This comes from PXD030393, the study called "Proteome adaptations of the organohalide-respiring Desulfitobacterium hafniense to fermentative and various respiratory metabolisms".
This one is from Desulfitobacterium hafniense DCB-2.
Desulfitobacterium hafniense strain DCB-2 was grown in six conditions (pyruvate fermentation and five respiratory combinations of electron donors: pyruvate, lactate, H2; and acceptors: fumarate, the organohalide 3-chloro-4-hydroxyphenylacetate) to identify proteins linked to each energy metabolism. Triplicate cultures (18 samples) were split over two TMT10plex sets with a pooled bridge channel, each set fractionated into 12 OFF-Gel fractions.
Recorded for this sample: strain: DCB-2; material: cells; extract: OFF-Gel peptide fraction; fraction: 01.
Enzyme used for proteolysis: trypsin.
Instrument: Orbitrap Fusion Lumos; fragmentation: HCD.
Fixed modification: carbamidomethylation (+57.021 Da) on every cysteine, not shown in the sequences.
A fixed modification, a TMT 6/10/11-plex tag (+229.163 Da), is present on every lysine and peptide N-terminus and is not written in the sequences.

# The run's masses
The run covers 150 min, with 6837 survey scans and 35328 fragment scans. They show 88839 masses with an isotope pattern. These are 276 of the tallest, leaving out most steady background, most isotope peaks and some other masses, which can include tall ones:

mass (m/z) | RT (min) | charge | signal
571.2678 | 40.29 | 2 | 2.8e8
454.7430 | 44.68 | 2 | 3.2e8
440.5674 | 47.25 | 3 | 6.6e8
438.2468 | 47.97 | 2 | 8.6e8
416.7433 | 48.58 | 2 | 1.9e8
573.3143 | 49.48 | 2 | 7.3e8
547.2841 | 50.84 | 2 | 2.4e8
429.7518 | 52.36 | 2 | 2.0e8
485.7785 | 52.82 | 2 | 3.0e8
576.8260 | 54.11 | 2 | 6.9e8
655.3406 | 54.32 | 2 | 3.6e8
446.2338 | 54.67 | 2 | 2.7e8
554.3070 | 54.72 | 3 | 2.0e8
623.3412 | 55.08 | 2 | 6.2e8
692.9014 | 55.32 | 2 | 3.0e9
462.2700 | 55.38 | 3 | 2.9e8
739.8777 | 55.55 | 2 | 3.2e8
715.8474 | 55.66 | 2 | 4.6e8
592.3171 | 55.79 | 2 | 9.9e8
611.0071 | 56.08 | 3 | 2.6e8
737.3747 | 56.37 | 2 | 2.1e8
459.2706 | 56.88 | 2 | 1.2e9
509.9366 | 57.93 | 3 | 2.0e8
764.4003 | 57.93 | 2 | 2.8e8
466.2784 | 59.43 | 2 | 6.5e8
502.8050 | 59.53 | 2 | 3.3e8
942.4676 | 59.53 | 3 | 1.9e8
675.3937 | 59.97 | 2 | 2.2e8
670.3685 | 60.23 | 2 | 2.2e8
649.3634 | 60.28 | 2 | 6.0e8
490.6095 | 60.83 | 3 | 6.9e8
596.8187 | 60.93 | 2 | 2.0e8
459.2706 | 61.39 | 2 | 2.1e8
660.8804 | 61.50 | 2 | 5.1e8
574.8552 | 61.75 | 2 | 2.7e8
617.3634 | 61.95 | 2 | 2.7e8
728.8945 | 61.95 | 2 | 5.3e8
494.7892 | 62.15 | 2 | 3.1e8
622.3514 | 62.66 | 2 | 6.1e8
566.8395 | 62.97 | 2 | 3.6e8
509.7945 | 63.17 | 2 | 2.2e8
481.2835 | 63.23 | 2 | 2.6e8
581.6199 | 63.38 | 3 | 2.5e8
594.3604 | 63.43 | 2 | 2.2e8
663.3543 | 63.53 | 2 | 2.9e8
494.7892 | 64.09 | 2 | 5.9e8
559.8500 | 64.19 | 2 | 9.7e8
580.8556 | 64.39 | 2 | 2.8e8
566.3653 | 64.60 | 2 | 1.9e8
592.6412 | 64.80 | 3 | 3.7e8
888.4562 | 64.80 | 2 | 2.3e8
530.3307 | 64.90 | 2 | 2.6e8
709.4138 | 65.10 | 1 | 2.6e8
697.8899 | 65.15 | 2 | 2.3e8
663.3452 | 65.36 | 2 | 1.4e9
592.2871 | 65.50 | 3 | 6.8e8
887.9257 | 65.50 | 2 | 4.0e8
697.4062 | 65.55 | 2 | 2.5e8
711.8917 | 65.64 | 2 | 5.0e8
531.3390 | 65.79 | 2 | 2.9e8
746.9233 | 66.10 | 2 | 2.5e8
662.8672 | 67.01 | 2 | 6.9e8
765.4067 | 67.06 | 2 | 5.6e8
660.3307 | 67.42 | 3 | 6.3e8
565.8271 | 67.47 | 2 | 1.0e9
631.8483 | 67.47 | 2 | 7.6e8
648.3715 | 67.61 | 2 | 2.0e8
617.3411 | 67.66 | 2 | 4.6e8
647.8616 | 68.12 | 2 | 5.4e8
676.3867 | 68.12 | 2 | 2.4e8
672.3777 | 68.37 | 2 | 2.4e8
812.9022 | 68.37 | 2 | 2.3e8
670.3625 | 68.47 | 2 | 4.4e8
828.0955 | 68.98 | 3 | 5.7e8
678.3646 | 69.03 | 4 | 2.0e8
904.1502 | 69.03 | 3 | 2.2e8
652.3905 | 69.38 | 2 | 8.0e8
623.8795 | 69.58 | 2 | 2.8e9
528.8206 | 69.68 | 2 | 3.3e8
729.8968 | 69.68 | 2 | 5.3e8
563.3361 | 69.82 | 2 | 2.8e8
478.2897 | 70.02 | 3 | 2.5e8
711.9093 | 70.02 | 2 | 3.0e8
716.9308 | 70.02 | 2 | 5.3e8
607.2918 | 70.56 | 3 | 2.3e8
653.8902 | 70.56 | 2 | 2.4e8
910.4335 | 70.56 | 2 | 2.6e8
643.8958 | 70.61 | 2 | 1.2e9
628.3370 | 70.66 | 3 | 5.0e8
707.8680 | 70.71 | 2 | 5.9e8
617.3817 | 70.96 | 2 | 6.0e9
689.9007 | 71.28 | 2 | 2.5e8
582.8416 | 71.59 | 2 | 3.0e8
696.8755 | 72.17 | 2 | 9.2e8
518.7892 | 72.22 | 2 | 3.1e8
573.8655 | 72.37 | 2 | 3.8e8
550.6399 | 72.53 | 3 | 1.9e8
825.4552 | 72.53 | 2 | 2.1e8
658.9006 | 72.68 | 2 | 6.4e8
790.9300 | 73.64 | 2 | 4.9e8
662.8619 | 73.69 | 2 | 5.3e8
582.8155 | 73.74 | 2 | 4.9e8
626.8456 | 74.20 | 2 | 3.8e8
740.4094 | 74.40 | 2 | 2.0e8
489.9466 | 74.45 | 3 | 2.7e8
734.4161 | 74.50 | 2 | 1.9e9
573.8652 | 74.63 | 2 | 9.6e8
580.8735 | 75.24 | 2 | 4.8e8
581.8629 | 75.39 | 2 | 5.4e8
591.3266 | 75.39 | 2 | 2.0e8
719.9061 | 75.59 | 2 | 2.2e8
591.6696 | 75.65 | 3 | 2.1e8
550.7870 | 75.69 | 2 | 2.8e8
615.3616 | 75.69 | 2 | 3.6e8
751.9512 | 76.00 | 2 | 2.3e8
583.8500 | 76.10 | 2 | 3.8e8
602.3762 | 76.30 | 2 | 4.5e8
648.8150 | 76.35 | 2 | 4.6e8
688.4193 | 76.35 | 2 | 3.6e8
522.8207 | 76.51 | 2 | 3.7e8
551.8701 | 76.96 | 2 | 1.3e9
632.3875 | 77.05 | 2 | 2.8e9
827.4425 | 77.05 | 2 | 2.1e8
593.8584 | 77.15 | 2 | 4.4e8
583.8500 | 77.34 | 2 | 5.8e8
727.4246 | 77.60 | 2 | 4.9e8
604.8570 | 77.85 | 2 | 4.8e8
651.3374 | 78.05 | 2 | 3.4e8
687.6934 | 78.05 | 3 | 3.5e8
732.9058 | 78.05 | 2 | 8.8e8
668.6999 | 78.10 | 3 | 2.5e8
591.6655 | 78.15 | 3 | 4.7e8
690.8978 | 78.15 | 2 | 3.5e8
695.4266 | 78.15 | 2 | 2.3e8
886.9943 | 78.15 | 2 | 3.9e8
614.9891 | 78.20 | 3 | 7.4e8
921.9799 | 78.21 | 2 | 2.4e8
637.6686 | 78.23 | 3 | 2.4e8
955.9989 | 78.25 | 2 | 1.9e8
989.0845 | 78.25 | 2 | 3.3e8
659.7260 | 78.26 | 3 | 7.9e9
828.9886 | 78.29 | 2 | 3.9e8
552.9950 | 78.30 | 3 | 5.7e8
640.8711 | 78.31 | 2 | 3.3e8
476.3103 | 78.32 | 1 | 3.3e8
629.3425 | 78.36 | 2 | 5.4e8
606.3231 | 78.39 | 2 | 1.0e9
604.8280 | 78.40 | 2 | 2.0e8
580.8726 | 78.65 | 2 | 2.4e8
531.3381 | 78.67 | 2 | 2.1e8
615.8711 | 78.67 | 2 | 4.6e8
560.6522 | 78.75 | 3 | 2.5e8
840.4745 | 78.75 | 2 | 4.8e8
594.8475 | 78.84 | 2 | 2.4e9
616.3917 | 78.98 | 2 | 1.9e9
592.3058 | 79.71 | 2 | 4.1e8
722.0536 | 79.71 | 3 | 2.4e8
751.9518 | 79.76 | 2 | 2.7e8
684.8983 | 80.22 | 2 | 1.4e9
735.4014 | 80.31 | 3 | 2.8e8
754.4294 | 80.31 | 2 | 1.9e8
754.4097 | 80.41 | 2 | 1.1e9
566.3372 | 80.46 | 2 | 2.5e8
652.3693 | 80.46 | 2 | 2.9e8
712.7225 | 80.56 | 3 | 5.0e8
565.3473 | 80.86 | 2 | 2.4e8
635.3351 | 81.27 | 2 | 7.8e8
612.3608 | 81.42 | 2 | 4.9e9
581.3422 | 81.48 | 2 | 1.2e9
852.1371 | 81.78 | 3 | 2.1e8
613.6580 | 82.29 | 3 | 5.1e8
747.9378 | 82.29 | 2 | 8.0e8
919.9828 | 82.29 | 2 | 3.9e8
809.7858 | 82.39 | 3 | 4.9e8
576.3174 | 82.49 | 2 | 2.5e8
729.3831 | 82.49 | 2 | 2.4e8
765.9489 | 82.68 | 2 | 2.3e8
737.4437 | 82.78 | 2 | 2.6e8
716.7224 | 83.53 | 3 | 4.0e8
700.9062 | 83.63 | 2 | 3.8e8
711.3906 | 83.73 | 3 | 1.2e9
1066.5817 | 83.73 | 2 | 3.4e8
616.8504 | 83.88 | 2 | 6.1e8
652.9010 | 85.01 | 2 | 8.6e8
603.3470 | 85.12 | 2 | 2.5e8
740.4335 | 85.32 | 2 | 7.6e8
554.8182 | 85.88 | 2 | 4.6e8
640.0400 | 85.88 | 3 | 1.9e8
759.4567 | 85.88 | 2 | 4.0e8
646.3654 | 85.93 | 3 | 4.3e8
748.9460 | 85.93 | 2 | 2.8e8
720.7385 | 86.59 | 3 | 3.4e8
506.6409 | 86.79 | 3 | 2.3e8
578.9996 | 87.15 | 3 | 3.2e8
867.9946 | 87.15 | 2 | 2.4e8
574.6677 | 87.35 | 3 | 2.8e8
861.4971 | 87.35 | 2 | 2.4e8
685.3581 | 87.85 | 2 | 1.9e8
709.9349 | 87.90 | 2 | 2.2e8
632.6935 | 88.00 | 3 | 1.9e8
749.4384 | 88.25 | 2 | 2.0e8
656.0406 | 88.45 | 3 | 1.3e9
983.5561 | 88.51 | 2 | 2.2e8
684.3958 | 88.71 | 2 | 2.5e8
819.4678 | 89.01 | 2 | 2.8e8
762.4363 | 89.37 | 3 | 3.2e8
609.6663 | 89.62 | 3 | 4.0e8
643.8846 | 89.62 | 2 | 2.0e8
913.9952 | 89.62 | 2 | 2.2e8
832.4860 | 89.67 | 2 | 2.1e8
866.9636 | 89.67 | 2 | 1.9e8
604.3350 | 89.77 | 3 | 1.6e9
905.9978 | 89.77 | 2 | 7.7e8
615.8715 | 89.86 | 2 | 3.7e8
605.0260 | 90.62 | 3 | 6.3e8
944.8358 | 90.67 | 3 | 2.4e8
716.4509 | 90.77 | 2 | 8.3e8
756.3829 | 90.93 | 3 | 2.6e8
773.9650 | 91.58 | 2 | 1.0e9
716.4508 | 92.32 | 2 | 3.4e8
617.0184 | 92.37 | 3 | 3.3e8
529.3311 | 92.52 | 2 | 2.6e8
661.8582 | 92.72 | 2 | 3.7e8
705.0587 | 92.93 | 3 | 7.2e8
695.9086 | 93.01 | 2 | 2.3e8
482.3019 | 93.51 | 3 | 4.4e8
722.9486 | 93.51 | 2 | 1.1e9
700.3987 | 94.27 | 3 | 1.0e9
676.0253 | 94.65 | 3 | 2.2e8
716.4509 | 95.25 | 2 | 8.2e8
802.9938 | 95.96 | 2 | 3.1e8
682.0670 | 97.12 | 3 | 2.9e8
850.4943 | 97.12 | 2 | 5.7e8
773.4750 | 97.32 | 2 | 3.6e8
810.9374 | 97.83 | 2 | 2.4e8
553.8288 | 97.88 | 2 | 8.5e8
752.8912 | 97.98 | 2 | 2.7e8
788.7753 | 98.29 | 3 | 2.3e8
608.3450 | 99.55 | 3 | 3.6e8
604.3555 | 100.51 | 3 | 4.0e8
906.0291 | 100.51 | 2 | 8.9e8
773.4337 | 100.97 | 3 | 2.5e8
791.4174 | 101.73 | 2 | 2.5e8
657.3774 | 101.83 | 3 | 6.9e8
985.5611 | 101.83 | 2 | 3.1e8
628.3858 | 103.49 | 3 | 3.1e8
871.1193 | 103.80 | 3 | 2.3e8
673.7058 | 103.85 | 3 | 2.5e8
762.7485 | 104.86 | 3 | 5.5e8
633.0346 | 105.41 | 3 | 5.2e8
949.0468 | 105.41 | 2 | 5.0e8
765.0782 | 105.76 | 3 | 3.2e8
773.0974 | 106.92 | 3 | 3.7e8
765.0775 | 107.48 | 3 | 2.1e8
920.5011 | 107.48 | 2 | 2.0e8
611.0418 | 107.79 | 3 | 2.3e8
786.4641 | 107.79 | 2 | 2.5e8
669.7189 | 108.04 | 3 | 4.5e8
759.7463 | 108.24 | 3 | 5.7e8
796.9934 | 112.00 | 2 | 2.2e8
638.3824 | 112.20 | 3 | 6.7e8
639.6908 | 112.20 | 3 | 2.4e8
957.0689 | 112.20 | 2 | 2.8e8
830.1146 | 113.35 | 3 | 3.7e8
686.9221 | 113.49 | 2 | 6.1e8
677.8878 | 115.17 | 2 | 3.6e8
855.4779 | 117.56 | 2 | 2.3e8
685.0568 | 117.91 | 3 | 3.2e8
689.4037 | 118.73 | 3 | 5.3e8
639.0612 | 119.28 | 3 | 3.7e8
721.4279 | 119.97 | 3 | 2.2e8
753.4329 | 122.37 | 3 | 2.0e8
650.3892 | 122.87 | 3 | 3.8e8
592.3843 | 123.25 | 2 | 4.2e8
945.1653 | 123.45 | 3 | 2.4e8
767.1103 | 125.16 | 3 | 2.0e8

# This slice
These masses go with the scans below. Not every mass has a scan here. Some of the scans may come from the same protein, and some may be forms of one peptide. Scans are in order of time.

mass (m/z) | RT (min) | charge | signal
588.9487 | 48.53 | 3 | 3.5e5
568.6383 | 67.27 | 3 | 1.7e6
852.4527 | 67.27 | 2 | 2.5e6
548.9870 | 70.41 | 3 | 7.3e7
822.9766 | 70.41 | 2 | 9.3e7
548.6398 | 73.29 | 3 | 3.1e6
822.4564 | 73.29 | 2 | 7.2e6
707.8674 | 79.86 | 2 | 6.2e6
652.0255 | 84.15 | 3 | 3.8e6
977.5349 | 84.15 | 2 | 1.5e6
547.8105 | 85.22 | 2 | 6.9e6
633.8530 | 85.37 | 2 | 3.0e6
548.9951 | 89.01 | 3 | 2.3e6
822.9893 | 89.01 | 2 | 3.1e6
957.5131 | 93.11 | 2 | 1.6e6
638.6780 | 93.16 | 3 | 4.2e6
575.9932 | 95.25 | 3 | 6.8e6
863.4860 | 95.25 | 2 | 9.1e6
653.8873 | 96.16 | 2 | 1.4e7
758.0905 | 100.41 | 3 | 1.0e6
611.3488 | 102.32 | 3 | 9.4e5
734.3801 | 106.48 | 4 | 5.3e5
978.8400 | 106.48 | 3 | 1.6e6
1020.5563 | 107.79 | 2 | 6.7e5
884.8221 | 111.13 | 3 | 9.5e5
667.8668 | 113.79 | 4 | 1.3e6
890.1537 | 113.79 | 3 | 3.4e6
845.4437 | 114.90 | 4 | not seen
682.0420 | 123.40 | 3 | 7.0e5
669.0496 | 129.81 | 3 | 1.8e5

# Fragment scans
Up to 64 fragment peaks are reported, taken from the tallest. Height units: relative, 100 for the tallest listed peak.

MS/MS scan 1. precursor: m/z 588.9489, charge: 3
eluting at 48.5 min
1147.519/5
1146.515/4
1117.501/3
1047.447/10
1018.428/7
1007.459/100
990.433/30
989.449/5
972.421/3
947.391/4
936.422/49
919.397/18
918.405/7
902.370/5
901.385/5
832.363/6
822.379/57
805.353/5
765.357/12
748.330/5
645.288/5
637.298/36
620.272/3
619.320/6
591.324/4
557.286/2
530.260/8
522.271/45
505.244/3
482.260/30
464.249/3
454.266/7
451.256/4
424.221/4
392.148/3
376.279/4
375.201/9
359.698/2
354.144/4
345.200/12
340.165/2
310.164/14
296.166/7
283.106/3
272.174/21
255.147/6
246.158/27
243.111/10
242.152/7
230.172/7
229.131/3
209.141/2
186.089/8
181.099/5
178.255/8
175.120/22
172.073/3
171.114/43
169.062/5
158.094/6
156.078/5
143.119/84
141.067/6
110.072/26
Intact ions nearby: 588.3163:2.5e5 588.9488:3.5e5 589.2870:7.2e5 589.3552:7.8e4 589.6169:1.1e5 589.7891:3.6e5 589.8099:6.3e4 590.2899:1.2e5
Putative peptide: DHHVECIDEEPR
Posterior probability: 0.99
What each peak is: 1007.459 b6; 482.260 b2; 110.072 imm(H); 175.120 y1; 272.174 y2; 310.164 b3^2; 345.200 b1; 1047.447 y8; 530.260 y4; 454.266 a2; 230.172 tag ion; 918.405 y7; 255.147 y2-NH3; 619.320 b3; 158.094 y1-NH3; 1147.519 y9 13C; 901.385 y7-NH3; 989.449 b6-H2O; 645.288 y5; 424.221 b5^2; 1146.515 y9; 591.324 a3; 464.249 b2-H2O; 359.698 b4^2

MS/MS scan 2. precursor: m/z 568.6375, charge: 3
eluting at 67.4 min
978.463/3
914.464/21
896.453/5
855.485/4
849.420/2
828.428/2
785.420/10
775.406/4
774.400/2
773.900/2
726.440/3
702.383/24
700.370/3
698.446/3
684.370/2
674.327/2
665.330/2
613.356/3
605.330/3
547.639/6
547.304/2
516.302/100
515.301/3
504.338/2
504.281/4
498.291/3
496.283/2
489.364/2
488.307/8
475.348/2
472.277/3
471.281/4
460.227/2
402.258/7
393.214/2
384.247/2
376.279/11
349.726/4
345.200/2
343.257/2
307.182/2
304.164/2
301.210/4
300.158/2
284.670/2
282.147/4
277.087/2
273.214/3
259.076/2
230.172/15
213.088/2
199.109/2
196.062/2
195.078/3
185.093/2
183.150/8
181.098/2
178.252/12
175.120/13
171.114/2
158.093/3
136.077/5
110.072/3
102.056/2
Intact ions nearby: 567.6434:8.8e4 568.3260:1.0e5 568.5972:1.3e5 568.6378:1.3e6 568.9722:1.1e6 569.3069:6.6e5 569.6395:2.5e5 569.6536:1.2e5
Putative peptide: ATNPIEM[+15.9949]PTTVER
Posterior probability: 0.99
What each peak is: 516.302 b3; 702.383 y6; 914.464 y8-CH4SO; 230.172 tag ion; 175.120 y1; 785.420 y7-CH4SO; 488.307 a3; 402.258 b2; 282.147 int(PTT-H2O); 301.210 b1; 504.281 y4; 855.485 b6; 726.440 b5; 978.463 y8; 498.291 b3-H2O; 158.093 y1-NH3; 605.330 y5; 698.446 a5; 613.356 b4; 273.214 a1; 199.109 int(PT); 684.370 y6-H2O; 300.158 int(PTT); 102.056 imm(E); 849.420 y7; 547.304 precursor-CH4SO^3; 304.164 y2; 171.114 int(PT-CO); 384.247 b2-H2O; 277.087 int(EM[+15.9949]); 181.098 int(PT-H2O); 259.076 int(EM[+15.9949]-H2O)

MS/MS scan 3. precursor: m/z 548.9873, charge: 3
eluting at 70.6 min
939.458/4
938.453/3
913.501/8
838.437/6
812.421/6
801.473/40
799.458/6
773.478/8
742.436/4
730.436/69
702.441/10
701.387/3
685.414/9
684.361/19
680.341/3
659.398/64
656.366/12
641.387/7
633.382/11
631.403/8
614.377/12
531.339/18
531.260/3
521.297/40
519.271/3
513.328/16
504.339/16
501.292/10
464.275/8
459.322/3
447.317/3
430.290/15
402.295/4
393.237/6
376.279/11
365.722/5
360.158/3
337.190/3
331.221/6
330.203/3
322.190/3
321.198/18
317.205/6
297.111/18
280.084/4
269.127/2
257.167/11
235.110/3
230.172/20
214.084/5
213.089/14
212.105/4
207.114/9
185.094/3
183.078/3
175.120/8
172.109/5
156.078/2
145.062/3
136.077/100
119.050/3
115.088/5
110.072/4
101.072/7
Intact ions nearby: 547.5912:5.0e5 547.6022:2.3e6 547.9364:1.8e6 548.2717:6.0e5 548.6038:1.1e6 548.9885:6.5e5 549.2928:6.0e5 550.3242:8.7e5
Putative peptide: AAELAGGNVEGAK
Posterior probability: 0.90
What each peak is: 230.172 tag ion; 504.339 y3; 430.290 y2-NH3; 614.377 b4; 376.279 y1; 633.382 y4; 501.292 b3; 685.414 b5; 913.501 b8; 799.458 b7; 742.436 b6; 447.317 y2

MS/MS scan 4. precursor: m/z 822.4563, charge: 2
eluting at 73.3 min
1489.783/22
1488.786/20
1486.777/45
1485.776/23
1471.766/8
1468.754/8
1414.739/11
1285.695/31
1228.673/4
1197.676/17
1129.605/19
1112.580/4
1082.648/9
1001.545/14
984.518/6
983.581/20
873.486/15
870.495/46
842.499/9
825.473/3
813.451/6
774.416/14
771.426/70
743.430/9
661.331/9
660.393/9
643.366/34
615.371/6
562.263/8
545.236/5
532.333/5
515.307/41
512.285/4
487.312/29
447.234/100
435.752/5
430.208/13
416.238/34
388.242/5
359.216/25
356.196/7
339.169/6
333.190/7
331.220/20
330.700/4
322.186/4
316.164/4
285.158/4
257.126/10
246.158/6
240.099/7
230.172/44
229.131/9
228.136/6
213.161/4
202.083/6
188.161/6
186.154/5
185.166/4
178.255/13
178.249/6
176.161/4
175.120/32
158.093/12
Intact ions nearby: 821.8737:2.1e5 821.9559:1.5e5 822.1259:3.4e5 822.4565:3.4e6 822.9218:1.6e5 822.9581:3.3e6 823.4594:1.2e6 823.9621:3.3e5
Putative peptide: EGVQQVIVDNSAR
Posterior probability: 0.99
What each peak is: 447.234 y4; 771.426 b5; 870.495 b6; 230.172 tag ion; 515.307 b3; 643.366 b4; 416.238 b2; 175.120 y1; 1285.695 y12; 487.312 a3; 359.216 b1; 331.220 a1; 983.581 b7; 1129.605 y10; 1197.676 b9; 873.486 y8; 1001.545 y9; 774.416 y7; 430.208 y4-NH3; 158.093 y1-NH3; 257.126 int(QQ); 743.430 a5; 1082.648 b8; 661.331 y6; 229.131 y2-NH3; 842.499 a6; 562.263 y5; 356.196 int(VQQ); 333.190 y3; 984.518 y9-NH3; 202.083 int(NS); 813.451 precursor-H2O^2; 615.371 a4; 228.136 int(VQ); 246.158 y2; 388.242 a2; 545.236 y5-NH3; 1228.673 y11; 1112.580 y10-NH3; 316.164 y3-NH3; 213.161 int(VI); 185.166 int(VI-CO); 285.158 int(GVQ)

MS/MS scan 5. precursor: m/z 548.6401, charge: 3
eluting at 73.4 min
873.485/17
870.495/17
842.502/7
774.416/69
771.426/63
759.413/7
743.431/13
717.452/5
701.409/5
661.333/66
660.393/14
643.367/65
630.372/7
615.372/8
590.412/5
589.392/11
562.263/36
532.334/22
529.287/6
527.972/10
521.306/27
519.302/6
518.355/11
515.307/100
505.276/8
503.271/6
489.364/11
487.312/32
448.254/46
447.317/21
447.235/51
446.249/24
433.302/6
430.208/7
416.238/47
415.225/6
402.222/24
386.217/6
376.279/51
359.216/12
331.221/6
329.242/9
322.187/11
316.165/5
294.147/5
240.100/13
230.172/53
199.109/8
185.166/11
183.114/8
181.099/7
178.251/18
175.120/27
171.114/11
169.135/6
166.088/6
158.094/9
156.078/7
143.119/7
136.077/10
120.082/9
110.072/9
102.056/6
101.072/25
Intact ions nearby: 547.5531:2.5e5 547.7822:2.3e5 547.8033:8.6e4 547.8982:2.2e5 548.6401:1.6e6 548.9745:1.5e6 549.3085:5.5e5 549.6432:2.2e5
The same neutral mass as scan 4, at another charge and at about the same time. The peaks in common include that scan's b5, b6, y1, y4, y5, y6, y7 and y8.
Putative peptide: EGVQQVIVDNSAR
Posterior probability: 0.99
What each peak is: 515.307 b3; 774.416 y7; 661.333 y6; 643.367 b4; 771.426 b5; 230.172 tag ion; 447.235 y4; 416.238 b2; 562.263 y5; 487.312 a3; 175.120 y1; 101.072 imm(Q); 873.485 y8; 870.495 b6; 743.431 a5; 359.216 b1; 158.094 y1-NH3; 615.372 a4; 430.208 y4-NH3; 842.502 a6; 102.056 imm(E); 331.221 a1; 316.165 y3-NH3

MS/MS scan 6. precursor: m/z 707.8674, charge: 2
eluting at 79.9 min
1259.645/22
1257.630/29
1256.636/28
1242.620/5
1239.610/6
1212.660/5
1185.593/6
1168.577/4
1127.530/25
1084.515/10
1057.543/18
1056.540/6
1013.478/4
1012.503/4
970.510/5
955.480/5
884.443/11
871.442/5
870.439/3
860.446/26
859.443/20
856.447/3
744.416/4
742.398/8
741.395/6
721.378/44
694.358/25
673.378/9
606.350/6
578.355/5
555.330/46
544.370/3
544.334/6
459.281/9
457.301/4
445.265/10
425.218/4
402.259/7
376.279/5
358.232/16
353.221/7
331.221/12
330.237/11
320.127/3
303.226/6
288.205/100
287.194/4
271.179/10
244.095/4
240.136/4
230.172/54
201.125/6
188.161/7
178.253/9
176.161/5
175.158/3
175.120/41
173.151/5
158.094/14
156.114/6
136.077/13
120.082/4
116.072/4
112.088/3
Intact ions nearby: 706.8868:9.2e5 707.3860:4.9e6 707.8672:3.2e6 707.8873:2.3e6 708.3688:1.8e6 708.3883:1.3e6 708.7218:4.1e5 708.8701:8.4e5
Putative peptide: TAGFDYAGDLR
Posterior probability: 0.99
What each peak is: 288.205 y2; 230.172 tag ion; 721.378 b5; 175.120 y1; 1127.530 b9; 694.358 y6; 158.094 y1-NH3; 136.077 imm(Y); 331.221 b1; 884.443 b6; 271.179 y2-NH3; 1084.515 y10; 459.281 b3; 402.259 b2; 606.350 b4; 303.226 a1; 955.480 b7; 578.355 a4; 120.082 imm(F); 1013.478 y9; 1012.503 b8; 244.095 int(AGD); 112.088 imm(R-NH3); 320.127 int(GFD); 856.447 a6

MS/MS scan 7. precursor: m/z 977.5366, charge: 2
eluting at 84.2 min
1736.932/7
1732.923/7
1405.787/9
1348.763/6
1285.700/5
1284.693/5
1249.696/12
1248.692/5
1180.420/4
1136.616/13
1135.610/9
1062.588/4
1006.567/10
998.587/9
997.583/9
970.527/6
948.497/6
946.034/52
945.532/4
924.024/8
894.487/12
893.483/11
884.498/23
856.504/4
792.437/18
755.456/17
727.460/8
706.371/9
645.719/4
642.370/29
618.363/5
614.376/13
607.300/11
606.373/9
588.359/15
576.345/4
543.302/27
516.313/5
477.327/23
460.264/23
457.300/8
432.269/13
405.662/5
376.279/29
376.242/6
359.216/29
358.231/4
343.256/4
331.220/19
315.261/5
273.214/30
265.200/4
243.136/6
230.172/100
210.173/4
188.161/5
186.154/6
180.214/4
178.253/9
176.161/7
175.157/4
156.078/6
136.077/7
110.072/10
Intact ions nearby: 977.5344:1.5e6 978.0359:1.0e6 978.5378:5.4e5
Putative peptide: ETM[+15.9949]VIELTGEETK
Posterior probability: 0.99
What each peak is: 230.172 tag ion; 359.216 b1; 642.370 b4-CH4SO; 376.279 y1; 543.302 b3-CH4SO; 460.264 b2; 884.498 b6-CH4SO; 477.327 y2; 331.220 a1; 792.437 y5; 755.456 b5-CH4SO; 588.359 y3-H2O; 432.269 a2; 894.487 y6 13C; 893.483 y6; 607.300 b3; 1006.567 y7; 1135.610 y8; 998.587 b7-CH4SO 13C; 606.373 y3; 997.583 b7-CH4SO; 706.371 b4; 948.497 b6; 1248.692 y9; 1285.700 b10-CH4SO 13C; 1284.693 b10-CH4SO; 945.532 precursor-CH4SO^2

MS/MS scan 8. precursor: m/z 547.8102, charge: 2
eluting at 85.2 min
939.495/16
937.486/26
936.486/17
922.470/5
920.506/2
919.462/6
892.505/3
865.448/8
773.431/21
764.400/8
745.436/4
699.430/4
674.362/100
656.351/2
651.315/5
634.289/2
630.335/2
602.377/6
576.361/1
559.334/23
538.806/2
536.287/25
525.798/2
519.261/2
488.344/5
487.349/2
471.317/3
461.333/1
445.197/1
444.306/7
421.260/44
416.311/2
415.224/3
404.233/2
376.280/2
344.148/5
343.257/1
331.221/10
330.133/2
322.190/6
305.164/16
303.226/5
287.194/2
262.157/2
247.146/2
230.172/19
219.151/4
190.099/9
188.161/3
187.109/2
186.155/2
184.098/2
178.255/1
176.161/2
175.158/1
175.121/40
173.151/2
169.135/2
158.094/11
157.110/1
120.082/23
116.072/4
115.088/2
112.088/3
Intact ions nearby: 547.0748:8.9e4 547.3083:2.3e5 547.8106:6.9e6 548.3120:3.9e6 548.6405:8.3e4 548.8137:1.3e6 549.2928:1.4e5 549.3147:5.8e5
Putative peptide: TLDDVFR
Posterior probability: 0.99
What each peak is: 674.362 b4; 421.260 y3; 175.121 y1; 536.287 y4; 120.082 imm(F); 559.334 b3; 773.431 b5; 230.172 tag ion; 305.164 y2-NH3; 158.094 y1-NH3; 331.221 b1; 764.400 y6; 444.306 b2; 322.190 y2; 344.148 int(LDD); 303.226 a1; 651.315 y5; 745.436 a5; 219.151 int(VF-CO); 892.505 a6; 112.088 imm(R-NH3); 538.806 precursor-H2O^2; 404.233 y3-NH3; 519.261 y4-NH3; 247.146 int(VF); 656.351 b4-H2O; 920.506 b6; 330.133 int(DDV); 416.311 a2; 634.289 y5-NH3; 157.110 y1-H2O

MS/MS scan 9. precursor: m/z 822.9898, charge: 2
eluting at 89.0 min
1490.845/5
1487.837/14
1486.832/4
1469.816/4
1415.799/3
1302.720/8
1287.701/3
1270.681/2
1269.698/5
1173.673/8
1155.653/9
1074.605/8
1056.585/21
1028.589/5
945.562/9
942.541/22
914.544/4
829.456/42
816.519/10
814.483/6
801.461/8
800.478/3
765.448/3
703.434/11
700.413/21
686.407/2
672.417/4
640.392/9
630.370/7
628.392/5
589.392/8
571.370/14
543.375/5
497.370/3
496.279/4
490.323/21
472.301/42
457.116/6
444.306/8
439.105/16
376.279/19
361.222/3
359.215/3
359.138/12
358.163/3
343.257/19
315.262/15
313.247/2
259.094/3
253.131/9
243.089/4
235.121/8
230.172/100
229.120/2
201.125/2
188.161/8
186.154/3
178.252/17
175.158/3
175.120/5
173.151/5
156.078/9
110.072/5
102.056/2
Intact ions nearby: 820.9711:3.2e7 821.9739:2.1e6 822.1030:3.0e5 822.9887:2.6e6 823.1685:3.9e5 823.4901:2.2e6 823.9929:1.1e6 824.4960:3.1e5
Putative peptide: IEVEELNVNK
Posterior probability: 0.99
What each peak is: 230.172 tag ion; 829.456 b5; 472.301 b2; 942.541 b6; 700.413 b4; 1056.585 b7; 490.323 y2; 343.257 b1; 376.279 y1; 315.262 a1; 571.370 b3; 703.434 y4; 816.519 y5; 1155.653 b8; 945.562 y6; 1074.605 y7; 444.306 a2; 589.392 y3; 1173.673 y8; 1302.720 y9; 801.461 a5; 1028.589 a7; 1269.698 b9; 543.375 a3; 914.544 a6; 672.417 a4; 259.094 int(EE); 358.163 int(EVE); 102.056 imm(E); 229.120 int(EV); 201.125 int(EV-CO); 686.407 y4-NH3

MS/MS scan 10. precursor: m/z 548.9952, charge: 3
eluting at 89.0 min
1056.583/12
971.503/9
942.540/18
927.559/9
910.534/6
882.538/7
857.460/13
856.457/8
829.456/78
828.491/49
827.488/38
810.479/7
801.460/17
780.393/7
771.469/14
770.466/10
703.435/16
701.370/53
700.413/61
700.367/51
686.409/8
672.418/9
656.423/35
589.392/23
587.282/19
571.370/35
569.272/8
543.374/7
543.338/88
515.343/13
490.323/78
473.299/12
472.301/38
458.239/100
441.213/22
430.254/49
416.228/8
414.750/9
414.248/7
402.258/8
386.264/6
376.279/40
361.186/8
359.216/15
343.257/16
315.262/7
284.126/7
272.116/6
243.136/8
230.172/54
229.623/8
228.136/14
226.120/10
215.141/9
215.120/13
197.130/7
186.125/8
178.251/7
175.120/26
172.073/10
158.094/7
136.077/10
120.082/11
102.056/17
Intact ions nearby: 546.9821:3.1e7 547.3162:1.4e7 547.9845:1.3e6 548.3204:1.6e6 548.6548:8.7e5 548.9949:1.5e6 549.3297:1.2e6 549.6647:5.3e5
The same neutral mass as scan 9, in a different charge state and at about the same time. Recurring here: scan 9's b4, b5, b6, b7, y1, y2, y3 and y4.
Putative peptide: IEVEELNVNK
Posterior probability: 0.99
What each peak is: 829.456 b5; 490.323 y2; 700.413 b4; 230.172 tag ion; 376.279 y1; 472.301 b2; 571.370 b3; 589.392 y3; 942.540 b6; 801.460 a5; 102.056 imm(E); 343.257 b1; 703.435 y4; 473.299 y2-NH3; 1056.583 b7; 672.418 a4; 927.559 y6-H2O; 686.409 y4-NH3; 315.262 a1; 543.374 a3

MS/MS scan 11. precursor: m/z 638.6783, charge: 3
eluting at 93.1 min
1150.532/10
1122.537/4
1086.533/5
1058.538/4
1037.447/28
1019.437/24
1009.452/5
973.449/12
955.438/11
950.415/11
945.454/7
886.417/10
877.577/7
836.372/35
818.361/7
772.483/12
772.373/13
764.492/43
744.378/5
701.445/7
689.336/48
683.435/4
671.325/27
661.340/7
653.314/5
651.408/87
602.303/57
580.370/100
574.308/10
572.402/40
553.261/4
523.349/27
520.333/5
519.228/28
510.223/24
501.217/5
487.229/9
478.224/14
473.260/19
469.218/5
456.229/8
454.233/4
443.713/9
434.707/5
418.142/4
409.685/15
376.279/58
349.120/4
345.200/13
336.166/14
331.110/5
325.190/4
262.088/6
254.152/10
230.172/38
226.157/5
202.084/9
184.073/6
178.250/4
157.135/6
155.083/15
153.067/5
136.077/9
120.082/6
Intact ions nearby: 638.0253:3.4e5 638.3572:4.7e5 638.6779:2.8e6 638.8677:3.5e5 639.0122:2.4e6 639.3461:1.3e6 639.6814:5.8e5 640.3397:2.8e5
Putative peptide: DQESM[+15.9949]NSLLAGFK
Posterior probability: 0.99
What each peak is: 580.370 y3; 651.408 y4; 376.279 y1; 602.303 b3; 689.336 b4; 764.492 y5; 230.172 tag ion; 836.372 b5; 1037.447 b7; 523.349 y2; 671.325 b4-H2O; 1019.437 b7-H2O; 473.260 b2; 345.200 b1; 772.373 b5-CH4SO; 973.449 b7-CH4SO; 950.415 b6; 1150.532 b8; 574.308 a3; 886.417 b6-CH4SO; 202.084 int(NS); 456.229 b2-NH3; 818.361 b5-H2O; 661.340 a4; 877.577 y6; 120.082 imm(F); 184.073 int(NS-H2O); 262.088 int(M[+15.9949]N); 1009.452 a7; 1086.533 b8-CH4SO; 331.110 int(SM[+15.9949]N-H2O); 349.120 int(SM[+15.9949]N); 1122.537 a8

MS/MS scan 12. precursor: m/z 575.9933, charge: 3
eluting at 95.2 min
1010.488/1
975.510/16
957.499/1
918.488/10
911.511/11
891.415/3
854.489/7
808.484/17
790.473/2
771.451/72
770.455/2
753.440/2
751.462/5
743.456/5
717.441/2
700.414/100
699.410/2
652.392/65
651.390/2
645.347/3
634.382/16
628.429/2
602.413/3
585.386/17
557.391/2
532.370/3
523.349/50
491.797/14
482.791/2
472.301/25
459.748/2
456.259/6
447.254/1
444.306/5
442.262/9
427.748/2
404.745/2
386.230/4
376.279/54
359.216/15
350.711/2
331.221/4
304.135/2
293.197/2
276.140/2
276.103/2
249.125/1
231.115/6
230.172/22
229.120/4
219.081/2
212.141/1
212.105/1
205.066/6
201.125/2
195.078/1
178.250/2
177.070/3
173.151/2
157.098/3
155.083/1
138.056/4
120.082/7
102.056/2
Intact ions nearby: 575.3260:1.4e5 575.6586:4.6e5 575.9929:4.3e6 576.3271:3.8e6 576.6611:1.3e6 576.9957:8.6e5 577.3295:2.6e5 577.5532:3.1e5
Putative peptide: EILDAM[+15.9949]GVEFK
Posterior probability: 0.99
What each peak is: 700.414 b4; 771.451 b5; 652.392 y3; 376.279 y1; 523.349 y2; 472.301 b2; 230.172 tag ion; 585.386 b3; 808.484 y5; 975.510 b7; 634.382 y3-H2O; 359.216 b1; 911.511 b7-CH4SO; 918.488 b6; 854.489 b6-CH4SO; 120.082 imm(F); 205.066 int(M[+15.9949]G); 444.306 a2; 751.462 y4; 743.456 a5; 229.120 int(LD); 331.221 a1; 177.070 int(M[+15.9949]G-CO); 157.098 int(GV); 201.125 int(LD-CO); 557.391 a3; 304.135 int(M[+15.9949]GV); 753.440 b5-H2O; 790.473 y5-H2O; 404.745 y5^2; 219.081 int(AM[+15.9949]); 102.056 imm(E); 276.103 int(AM[+15.9949]G); 957.499 b7-H2O

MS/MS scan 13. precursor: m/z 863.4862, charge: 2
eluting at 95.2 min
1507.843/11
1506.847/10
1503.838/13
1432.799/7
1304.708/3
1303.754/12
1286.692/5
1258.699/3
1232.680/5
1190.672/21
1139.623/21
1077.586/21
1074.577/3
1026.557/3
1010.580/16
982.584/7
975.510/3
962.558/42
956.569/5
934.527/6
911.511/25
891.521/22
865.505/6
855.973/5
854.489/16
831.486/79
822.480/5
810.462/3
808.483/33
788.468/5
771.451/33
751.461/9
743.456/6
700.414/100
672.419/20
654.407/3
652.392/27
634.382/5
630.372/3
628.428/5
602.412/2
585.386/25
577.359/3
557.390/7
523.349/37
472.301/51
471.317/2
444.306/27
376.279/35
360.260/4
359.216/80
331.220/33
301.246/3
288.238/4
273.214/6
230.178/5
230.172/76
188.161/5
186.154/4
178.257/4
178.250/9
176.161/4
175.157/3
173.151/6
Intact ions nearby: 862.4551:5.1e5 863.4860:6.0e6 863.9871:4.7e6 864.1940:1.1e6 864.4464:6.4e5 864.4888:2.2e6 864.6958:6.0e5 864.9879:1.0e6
The same neutral mass as scan 12, at another charge and at about the same time. Recurring here: scan 12's b4, b5, b7, y1, y2, y3, y4 and y5.
Putative peptide: EILDAM[+15.9949]GVEFK
Posterior probability: 0.99
What each peak is: 700.414 b4; 359.216 b1; 831.486 precursor-CH4SO^2; 230.172 tag ion; 472.301 b2; 962.558 y7-CH4SO; 523.349 y2; 376.279 y1; 771.451 b5; 331.220 a1; 808.483 y5; 444.306 a2; 652.392 y3; 911.511 b7-CH4SO; 585.386 b3; 891.521 y6-CH4SO; 1077.586 y8-CH4SO; 1190.672 y9-CH4SO; 1139.623 b9-CH4SO; 672.419 a4; 1010.580 b8-CH4SO; 854.489 b6-CH4SO; 1303.754 y10-CH4SO; 751.461 y4; 557.390 a3; 743.456 a5; 1286.692 b10-CH4SO; 634.382 y3-H2O; 975.510 b7; 1074.577 b8; 1026.557 y7

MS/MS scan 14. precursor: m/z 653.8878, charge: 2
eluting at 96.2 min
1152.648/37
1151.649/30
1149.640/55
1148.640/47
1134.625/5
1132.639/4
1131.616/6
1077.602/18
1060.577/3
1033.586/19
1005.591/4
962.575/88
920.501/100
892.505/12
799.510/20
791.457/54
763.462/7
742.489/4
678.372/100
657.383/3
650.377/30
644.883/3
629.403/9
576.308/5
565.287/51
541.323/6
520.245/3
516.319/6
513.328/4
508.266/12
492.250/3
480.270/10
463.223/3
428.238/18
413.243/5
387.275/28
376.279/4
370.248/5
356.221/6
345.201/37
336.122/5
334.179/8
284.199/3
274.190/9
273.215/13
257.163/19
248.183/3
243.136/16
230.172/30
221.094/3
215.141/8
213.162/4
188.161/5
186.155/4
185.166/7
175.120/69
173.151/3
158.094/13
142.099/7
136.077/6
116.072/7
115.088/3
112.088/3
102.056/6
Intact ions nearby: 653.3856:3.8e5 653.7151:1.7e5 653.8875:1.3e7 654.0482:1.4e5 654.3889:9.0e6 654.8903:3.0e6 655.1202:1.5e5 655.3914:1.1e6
Putative peptide: DYGIIEIVR
Posterior probability: 0.99
What each peak is: 678.372 b4; 920.501 b6; 962.575 y8; 175.120 y1; 791.457 b5; 565.287 b3; 345.201 b1; 650.377 a4; 230.172 tag ion; 387.275 y3; 799.510 y7; 1033.586 b7; 257.163 y2-NH3; 243.136 int(IE); 158.094 y1-NH3; 508.266 b2; 892.505 a6; 480.270 a2; 629.403 y5; 274.190 y2; 334.179 int(YGI); 215.141 int(IE-CO); 763.462 a5; 185.166 int(IV-CO); 516.319 y4; 356.221 int(IIE); 136.077 imm(Y); 102.056 imm(E); 370.248 y3-NH3; 413.243 int(GIIE); 742.489 y6; 213.162 int(IV); 1005.591 a7; 112.088 imm(R-NH3); 221.094 int(YG); 644.883 precursor-H2O^2; 284.199 int(GII)

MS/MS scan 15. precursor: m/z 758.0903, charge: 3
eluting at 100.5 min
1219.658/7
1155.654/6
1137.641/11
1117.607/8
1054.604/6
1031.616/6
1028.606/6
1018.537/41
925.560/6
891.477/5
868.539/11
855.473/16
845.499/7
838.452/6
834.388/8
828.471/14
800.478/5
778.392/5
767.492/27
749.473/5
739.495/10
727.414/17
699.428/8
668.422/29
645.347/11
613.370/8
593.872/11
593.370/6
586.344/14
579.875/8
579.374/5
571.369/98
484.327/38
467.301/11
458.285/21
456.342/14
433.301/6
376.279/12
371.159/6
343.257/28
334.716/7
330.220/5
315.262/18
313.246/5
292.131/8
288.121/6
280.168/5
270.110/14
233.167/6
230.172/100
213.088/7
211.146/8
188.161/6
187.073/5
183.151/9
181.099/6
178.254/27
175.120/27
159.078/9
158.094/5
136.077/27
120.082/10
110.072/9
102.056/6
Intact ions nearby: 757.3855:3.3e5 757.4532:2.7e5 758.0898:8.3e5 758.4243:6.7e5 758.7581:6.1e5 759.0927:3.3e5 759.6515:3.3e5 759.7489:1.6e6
Putative peptide: ILDPVTGETVYQNEPIVR
Posterior probability: 0.99
What each peak is: 230.172 tag ion; 571.369 b3; 1018.537 y8; 484.327 y4; 668.422 b4; 343.257 b1; 136.077 imm(Y); 767.492 b5; 175.120 y1; 315.262 a1; 727.414 y6; 855.473 y7; 456.342 b2; 270.110 int(TGE-H2O); 467.301 y4-NH3; 868.539 b6; 1137.641 b9-H2O; 739.495 a5; 183.151 int(PI-CO); 159.078 int(TG); 292.131 int(YQ); 613.370 y5; 211.146 int(PI); 1117.607 y9; 213.088 int(DP); 1054.604 b8; 925.560 b7; 288.121 int(TGE); 1155.654 b9; 838.452 y7-NH3; 102.056 imm(E); 187.073 int(GE); 749.473 b5-H2O; 158.094 y1-NH3

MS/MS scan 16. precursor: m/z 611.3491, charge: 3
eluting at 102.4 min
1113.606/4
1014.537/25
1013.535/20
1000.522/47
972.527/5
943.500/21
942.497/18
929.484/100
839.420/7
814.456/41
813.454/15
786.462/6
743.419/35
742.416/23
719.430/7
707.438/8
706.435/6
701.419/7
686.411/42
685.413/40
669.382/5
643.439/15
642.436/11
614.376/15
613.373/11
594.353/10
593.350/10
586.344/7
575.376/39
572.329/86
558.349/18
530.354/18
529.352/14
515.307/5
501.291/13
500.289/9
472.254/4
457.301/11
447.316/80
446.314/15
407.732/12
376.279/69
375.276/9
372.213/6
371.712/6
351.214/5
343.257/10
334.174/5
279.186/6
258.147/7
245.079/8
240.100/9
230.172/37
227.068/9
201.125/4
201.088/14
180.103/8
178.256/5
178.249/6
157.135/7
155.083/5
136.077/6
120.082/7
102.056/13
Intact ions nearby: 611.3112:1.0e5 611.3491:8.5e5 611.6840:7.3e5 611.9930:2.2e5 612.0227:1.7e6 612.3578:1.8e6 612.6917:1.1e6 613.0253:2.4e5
Putative peptide: unknown

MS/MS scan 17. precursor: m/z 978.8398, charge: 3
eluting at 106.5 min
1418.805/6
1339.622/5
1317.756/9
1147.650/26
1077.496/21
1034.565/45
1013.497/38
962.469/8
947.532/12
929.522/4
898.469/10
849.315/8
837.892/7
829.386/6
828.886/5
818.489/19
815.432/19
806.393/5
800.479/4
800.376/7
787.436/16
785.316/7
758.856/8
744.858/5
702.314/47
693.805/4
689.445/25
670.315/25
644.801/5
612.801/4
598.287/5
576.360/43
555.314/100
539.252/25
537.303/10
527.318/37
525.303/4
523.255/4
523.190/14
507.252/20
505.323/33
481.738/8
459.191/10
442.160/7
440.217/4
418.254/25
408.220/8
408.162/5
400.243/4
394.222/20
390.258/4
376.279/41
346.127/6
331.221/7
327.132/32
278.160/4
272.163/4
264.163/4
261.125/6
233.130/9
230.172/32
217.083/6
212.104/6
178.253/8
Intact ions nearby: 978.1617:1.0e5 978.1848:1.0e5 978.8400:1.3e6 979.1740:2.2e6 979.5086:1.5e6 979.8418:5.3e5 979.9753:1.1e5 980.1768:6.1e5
Putative peptide: TSHPYM[+15.9949]DPNDLTGIISEELAEK
Posterior probability: 0.99
What each peak is: 555.314 b3; 702.314 b10^2; 1034.565 y7; 576.360 y3; 376.279 y1; 1013.497 b7-CH4SO; 527.318 a3; 505.323 y2; 230.172 tag ion; 327.132 int(DPN); 1147.650 y8; 539.252 b7^2; 418.254 b2; 689.445 y4; 1077.496 b7; 818.489 y5; 815.432 b5; 787.436 a5; 523.190 int(PYM[+15.9949]D); 947.532 y6; 898.469 b6-CH4SO; 537.303 b3-H2O; 233.130 int(PY-CO); 1317.756 y10; 481.738 b6^2; 962.469 b6; 408.220 b5^2; 758.856 b11^2; 442.160 int(DPND); 331.221 b1; 837.892 b13^2; 800.376 b12-H2O^2; 212.104 int(PN); 829.386 b13-NH3^2; 1418.805 y11; 217.083 int(SE); 261.125 int(PY); 346.127 int(SEE); 408.162 int(PYM[+15.9949]); 644.801 b9^2; 828.886 b13-H2O^2; 1339.622 b10-CH4SO; 598.287 int(PNDLTG); 440.217 int(PNDL); 400.243 b2-H2O; 272.163 int(LTG); 800.479 y5-H2O; 278.160 b3^2; 693.805 b10-NH3^2; 390.258 a2

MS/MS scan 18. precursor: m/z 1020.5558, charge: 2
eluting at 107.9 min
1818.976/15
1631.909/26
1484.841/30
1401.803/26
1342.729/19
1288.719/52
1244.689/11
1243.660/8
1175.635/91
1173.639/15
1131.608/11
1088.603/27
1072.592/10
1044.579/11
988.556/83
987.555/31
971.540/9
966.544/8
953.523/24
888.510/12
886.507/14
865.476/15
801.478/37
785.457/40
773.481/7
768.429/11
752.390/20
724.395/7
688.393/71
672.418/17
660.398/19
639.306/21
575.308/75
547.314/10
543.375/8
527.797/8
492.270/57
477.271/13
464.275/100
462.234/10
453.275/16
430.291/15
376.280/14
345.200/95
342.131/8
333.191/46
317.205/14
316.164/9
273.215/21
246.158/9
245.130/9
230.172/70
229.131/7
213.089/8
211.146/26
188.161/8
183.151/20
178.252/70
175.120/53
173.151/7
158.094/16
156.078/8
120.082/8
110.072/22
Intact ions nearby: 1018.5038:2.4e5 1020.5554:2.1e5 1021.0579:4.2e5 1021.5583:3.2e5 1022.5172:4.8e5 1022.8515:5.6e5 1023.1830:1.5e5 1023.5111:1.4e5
Putative peptide: DFM[+15.9949]LISTTTPLIESAR
Posterior probability: 0.99
What each peak is: 464.275 a2; 345.200 b1; 1175.635 y11; 988.556 precursor-CH4SO^2; 575.308 b3-CH4SO; 688.393 b4-CH4SO; 230.172 tag ion; 492.270 b2; 175.120 y1; 1288.719 y12; 333.191 y3; 785.457 y7; 801.478 b5-CH4SO; 987.555 y9; 1484.841 y14-CH4SO; 1088.603 y10; 1631.909 y15-CH4SO; 1401.803 y13; 211.146 int(PL); 639.306 b3; 752.390 b4; 183.151 int(PL-CO); 453.275 int(PLIE); 158.094 y1-NH3; 865.476 b5; 886.507 y8; 317.205 a1; 888.510 b6-CH4SO; 768.429 y7-NH3; 462.234 y4; 246.158 y2; 316.164 y3-NH3; 120.082 imm(F); 229.131 y2-NH3; 724.395 a4

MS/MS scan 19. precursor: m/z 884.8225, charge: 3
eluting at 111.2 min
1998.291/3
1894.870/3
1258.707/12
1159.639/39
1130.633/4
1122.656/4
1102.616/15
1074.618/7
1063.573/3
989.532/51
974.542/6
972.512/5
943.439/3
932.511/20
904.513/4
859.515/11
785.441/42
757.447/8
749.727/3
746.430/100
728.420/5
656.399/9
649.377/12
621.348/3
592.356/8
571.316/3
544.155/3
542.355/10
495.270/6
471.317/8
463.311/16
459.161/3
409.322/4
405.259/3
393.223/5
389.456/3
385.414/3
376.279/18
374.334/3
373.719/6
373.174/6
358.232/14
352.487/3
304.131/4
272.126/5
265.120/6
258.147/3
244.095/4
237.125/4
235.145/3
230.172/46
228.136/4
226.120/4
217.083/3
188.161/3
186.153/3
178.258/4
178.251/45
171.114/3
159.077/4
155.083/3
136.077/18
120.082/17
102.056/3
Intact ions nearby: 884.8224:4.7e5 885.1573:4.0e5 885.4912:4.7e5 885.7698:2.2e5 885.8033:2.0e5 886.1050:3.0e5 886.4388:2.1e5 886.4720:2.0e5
Putative peptide: QIANEFGLGVYTGVDIPGESK
Posterior probability: 0.99
What each peak is: 746.430 y5; 989.532 b7; 230.172 tag ion; 785.441 b5; 1159.639 b9; 932.511 b6; 376.279 y1; 136.077 imm(Y); 120.082 imm(F); 463.311 y2; 1102.616 b8; 358.232 b1; 649.377 y4; 1258.707 b10; 859.515 y6; 542.355 b3; 656.399 b4; 471.317 b2; 592.356 y3; 757.447 a5; 1074.618 a8; 974.542 y7; 373.719 y5^2; 265.120 int(YT); 373.174 int(TGVD); 972.512 b7-NH3; 728.420 y5-H2O; 272.126 int(GVD); 1130.633 y9; 244.095 int(NE); 159.077 int(TG); 228.136 int(GLG); 904.513 a6; 237.125 int(YT-CO); 102.056 imm(E); 217.083 int(ES); 155.083 int(PG); 258.147 int(TGV); 171.114 int(GL)

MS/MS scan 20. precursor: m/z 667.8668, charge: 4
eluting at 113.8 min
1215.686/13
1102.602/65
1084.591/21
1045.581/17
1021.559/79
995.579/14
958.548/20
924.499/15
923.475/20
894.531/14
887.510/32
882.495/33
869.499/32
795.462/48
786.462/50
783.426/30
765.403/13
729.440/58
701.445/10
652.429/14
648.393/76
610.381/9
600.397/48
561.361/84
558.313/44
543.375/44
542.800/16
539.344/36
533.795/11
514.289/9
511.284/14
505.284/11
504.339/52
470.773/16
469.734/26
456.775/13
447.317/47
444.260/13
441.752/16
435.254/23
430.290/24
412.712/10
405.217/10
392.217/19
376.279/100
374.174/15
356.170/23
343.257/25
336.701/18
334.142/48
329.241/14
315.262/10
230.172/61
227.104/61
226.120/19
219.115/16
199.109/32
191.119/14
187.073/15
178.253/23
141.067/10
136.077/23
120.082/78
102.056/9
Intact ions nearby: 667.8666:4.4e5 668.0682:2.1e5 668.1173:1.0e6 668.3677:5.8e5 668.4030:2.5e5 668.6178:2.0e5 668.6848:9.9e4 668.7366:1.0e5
Putative peptide: VTIGEGTASGIFADVPEFSGGAK
Posterior probability: 0.99
What each peak is: 376.279 y1; 561.361 y4; 1021.559 y8; 120.082 imm(F); 648.393 y5; 1102.602 b10; 227.104 int(PE); 230.172 tag ion; 729.440 b5; 504.339 y3; 786.462 b6; 795.462 y6; 334.142 int(FAD); 600.397 b4; 447.317 y2; 543.375 b3; 199.109 int(PE-CO); 887.510 b7; 869.499 b7-H2O; 430.290 b2; 1084.591 b10-H2O; 958.548 b8; 1045.581 b9; 219.115 int(FA); 187.073 int(GE); 924.499 y7; 374.174 int(PEF); 329.241 b1; 191.119 int(FA-CO); 511.284 y8^2; 1215.686 b11; 701.445 a5; 405.217 int(SGIF); 102.056 imm(E)

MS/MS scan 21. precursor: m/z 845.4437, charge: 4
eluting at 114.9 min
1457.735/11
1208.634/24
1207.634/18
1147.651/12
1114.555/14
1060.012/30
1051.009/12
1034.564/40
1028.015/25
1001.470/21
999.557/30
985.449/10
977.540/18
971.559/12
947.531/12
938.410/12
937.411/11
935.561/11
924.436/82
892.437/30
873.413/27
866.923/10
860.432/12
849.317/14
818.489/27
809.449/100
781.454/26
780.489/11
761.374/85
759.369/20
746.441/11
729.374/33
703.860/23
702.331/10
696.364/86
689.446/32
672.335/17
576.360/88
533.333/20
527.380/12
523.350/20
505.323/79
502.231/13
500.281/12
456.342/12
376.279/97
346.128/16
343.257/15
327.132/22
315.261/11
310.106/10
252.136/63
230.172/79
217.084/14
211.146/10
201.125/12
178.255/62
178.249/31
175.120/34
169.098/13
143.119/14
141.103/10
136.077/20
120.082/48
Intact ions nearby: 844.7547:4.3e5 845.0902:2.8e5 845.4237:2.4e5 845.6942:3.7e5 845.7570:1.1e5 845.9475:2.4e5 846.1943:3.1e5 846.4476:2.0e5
Compared with scan 17, this peptide measures about 444.25 Da heavier. The peaks in common include scan 17's y1, y2, y3, y4, y5, y6, y7 and y8. Moved by the same mass, divided by the ion's charge: that scan's b3 to 999.557 (b7 here), b3^2 to 500.281 (b7^2 here), b6^2 to 703.860 (b10^2 here), b7^2 to 761.374 (b11^2 here), b9^2 to 866.923 (b13^2 here).
Putative peptide: ILAM[+15.9949]TSHPYM[+15.9949]DPNDLTGIISEELAEK
Posterior probability: 0.99
What each peak is: 376.279 y1; 576.360 y3; 761.374 b11^2; 924.436 b14^2; 505.323 y2; 230.172 tag ion; 1034.564 y7; 689.446 y4; 1060.012 b17^2; 999.557 b7; 818.489 y5; 703.860 b10^2; 327.132 int(DPN); 136.077 imm(Y); 346.128 int(SEE); 343.257 b1; 217.084 int(SE); 1051.009 b17-H2O^2; 500.281 b7^2; 971.559 a7; 1147.651 y8; 201.125 int(IS); 947.531 y6; 456.342 b2; 527.380 b3; 935.561 b7-CH4SO; 315.261 a1; 1457.735 b11-CH4SO; 866.923 b13^2

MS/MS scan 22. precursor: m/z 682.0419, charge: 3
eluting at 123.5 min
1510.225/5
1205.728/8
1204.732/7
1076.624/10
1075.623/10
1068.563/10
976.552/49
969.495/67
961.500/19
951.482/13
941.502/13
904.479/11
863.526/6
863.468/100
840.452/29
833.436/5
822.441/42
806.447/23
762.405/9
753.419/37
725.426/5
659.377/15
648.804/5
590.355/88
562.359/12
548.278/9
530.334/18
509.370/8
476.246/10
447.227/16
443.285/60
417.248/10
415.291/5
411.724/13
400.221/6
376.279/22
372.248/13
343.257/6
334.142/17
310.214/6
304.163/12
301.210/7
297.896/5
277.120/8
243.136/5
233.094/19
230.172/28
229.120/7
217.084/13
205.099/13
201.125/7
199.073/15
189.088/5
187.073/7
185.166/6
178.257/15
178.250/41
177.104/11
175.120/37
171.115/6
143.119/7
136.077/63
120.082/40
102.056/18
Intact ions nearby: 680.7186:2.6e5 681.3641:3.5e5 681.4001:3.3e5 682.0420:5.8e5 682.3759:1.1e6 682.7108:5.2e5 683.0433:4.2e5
Putative peptide: AAAFYSEVLGFELIER
Posterior probability: 0.99
What each peak is: 863.468 y7; 590.355 b4; 969.495 b7; 136.077 imm(Y); 443.285 b3; 976.552 y8; 822.441 b6-H2O; 120.082 imm(F); 175.120 y1; 753.419 b5; 840.452 b6; 230.172 tag ion; 806.447 y6; 102.056 imm(E); 530.334 y4; 334.142 int(GFE); 447.227 int(LGFE); 659.377 y5; 199.073 int(SE-H2O); 372.248 b2; 217.084 int(SE); 205.099 int(GF); 941.502 a7; 951.482 b7-H2O; 562.359 a4; 304.163 y2; 177.104 int(GF-CO); 417.248 y3; 1076.624 y9 13C; 1068.563 b8; 1075.623 y9; 277.120 int(FE); 143.119 int(LG-CO); 201.125 int(EV-CO); 301.210 b1; 229.120 int(EV); 400.221 y3-NH3; 171.115 int(LG); 725.426 a5; 189.088 int(SE-CO); 415.291 a3; 243.136 int(EL)

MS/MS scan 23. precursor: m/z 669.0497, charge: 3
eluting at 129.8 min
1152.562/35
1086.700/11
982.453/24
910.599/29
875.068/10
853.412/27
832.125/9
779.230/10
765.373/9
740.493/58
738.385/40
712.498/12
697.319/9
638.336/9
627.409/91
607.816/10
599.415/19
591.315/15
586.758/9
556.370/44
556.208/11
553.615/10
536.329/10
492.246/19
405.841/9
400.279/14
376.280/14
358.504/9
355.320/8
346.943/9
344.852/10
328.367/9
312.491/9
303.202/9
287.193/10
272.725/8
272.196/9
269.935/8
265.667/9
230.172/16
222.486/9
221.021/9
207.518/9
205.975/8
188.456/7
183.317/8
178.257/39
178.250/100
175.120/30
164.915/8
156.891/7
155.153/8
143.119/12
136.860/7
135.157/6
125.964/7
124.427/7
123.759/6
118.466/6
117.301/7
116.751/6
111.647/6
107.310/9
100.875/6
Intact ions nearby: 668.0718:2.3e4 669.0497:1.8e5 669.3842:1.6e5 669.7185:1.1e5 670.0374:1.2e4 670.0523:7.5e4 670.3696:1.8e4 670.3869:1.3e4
Putative peptide: GLVGAILGIEDFVTTDR
Posterior probability: 0.99
What each peak is: 627.409 b5; 740.493 b6; 556.370 b4; 738.385 y6; 1152.562 y10; 175.120 y1; 910.599 b8; 853.412 y7; 982.453 y8; 599.415 a5; 492.246 y4; 230.172 tag ion; 591.315 y5; 400.279 b2; 712.498 a6; 287.193 b1

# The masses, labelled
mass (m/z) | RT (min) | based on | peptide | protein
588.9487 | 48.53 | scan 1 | DHHVECIDEEPR | Glyoxalase/bleomycin resistance protein/dioxygenase (B8G272)
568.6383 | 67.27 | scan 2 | ATNPIEM[+15.9949]PTTVER | Cysteine-rich domain-containing protein (B8FYL1)
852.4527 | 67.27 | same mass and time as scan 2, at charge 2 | ATNPIEM[+15.9949]PTTVER | Cysteine-rich domain-containing protein (B8FYL1)
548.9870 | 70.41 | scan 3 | AAELAGGNVEGAK | rplR
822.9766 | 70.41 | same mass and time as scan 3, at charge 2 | AAELAGGNVEGAK | rplR
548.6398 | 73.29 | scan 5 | EGVQQVIVDNSAR | Penicillin-binding protein 2 (B8FVF1)
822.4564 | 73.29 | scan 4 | EGVQQVIVDNSAR | Penicillin-binding protein 2 (B8FVF1)
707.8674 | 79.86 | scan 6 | TAGFDYAGDLR | Arylsulfotransferase (B8FZF6)
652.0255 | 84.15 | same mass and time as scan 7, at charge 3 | ETM[+15.9949]VIELTGEETK | Acetolactate synthase small subunit (B8FQU6)
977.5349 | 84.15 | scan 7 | ETM[+15.9949]VIELTGEETK | Acetolactate synthase small subunit (B8FQU6)
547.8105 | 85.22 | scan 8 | TLDDVFR | Penicillin-binding protein 2 (B8FVF1)
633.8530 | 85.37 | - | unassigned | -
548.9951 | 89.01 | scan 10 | IEVEELNVNK | Arylsulfotransferase (B8FZF6)
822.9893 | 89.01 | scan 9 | IEVEELNVNK | Arylsulfotransferase (B8FZF6)
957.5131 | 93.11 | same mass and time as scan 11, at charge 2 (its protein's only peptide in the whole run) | DQESM[+15.9949]NSLLAGFK | Aminotransferase (B8G247) (rests on one peptide)
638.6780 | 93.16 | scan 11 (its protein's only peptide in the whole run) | DQESM[+15.9949]NSLLAGFK | Aminotransferase (B8G247) (rests on one peptide)
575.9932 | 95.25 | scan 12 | EILDAM[+15.9949]GVEFK | Cysteine-rich domain-containing protein (B8FYL1)
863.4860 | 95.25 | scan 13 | EILDAM[+15.9949]GVEFK | Cysteine-rich domain-containing protein (B8FYL1)
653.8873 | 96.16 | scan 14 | DYGIIEIVR | Acetolactate synthase small subunit (B8FQU6)
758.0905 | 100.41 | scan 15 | ILDPVTGETVYQNEPIVR | Penicillin-binding protein 2 (B8FVF1)
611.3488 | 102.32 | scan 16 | unassigned | -
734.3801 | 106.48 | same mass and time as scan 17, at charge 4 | TSHPYM[+15.9949]DPNDLTGIISEELAEK | Penicillin-binding protein 2 (B8FVF1)
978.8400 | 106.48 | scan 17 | TSHPYM[+15.9949]DPNDLTGIISEELAEK | Penicillin-binding protein 2 (B8FVF1)
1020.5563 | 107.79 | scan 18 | DFM[+15.9949]LISTTTPLIESAR | Arylsulfotransferase (B8FZF6)
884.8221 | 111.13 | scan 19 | QIANEFGLGVYTGVDIPGESK | Penicillin-binding protein 2 (B8FVF1)
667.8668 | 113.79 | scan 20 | VTIGEGTASGIFADVPEFSGGAK | Penicillin-binding protein 2 (B8FVF1)
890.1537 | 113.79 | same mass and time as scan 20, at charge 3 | VTIGEGTASGIFADVPEFSGGAK | Penicillin-binding protein 2 (B8FVF1)
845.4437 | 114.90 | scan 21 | ILAM[+15.9949]TSHPYM[+15.9949]DPNDLTGIISEELAEK | Penicillin-binding protein 2 (B8FVF1)
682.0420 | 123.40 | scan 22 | AAAFYSEVLGFELIER | Glyoxalase/bleomycin resistance protein/dioxygenase (B8G272)
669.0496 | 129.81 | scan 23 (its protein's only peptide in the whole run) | GLVGAILGIEDFVTTDR | CRISPR-associated protein Cas5 (B8FSG3) (rests on one peptide)

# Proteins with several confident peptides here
- Scans 1 and 22: 2 peptides of Glyoxalase/bleomycin resistance protein/dioxygenase (Dhaf_1334, B8G272). These scans cover residues 23-38 and 91-102 of its 126 residues.
- Scans 2, 12 and 13: 2 peptides of Cysteine-rich domain-containing protein (Dhaf_2911, B8FYL1). These scans cover residues 4-16 and 250-260 of its 339 residues.
- Scans 4, 5, 8, 15, 17, 19, 20 and 21: 7 peptides of Penicillin-binding protein 2 (Dhaf_4348, B8FVF1). These scans cover residues 235-247, 278-284, 309-334, 435-455, 572-589 and 609-631 of its 697 residues.
- Scans 6, 9, 10 and 18: 3 peptides of Arylsulfotransferase (Dhaf_0171, B8FZF6). These scans cover residues 114-123 and 137-163 of its 626 residues.
- Scans 7 and 14: 2 peptides of Acetolactate synthase small subunit (Dhaf_3616, B8FQU6). These scans cover residues 118-130 and 140-148 of its 164 residues.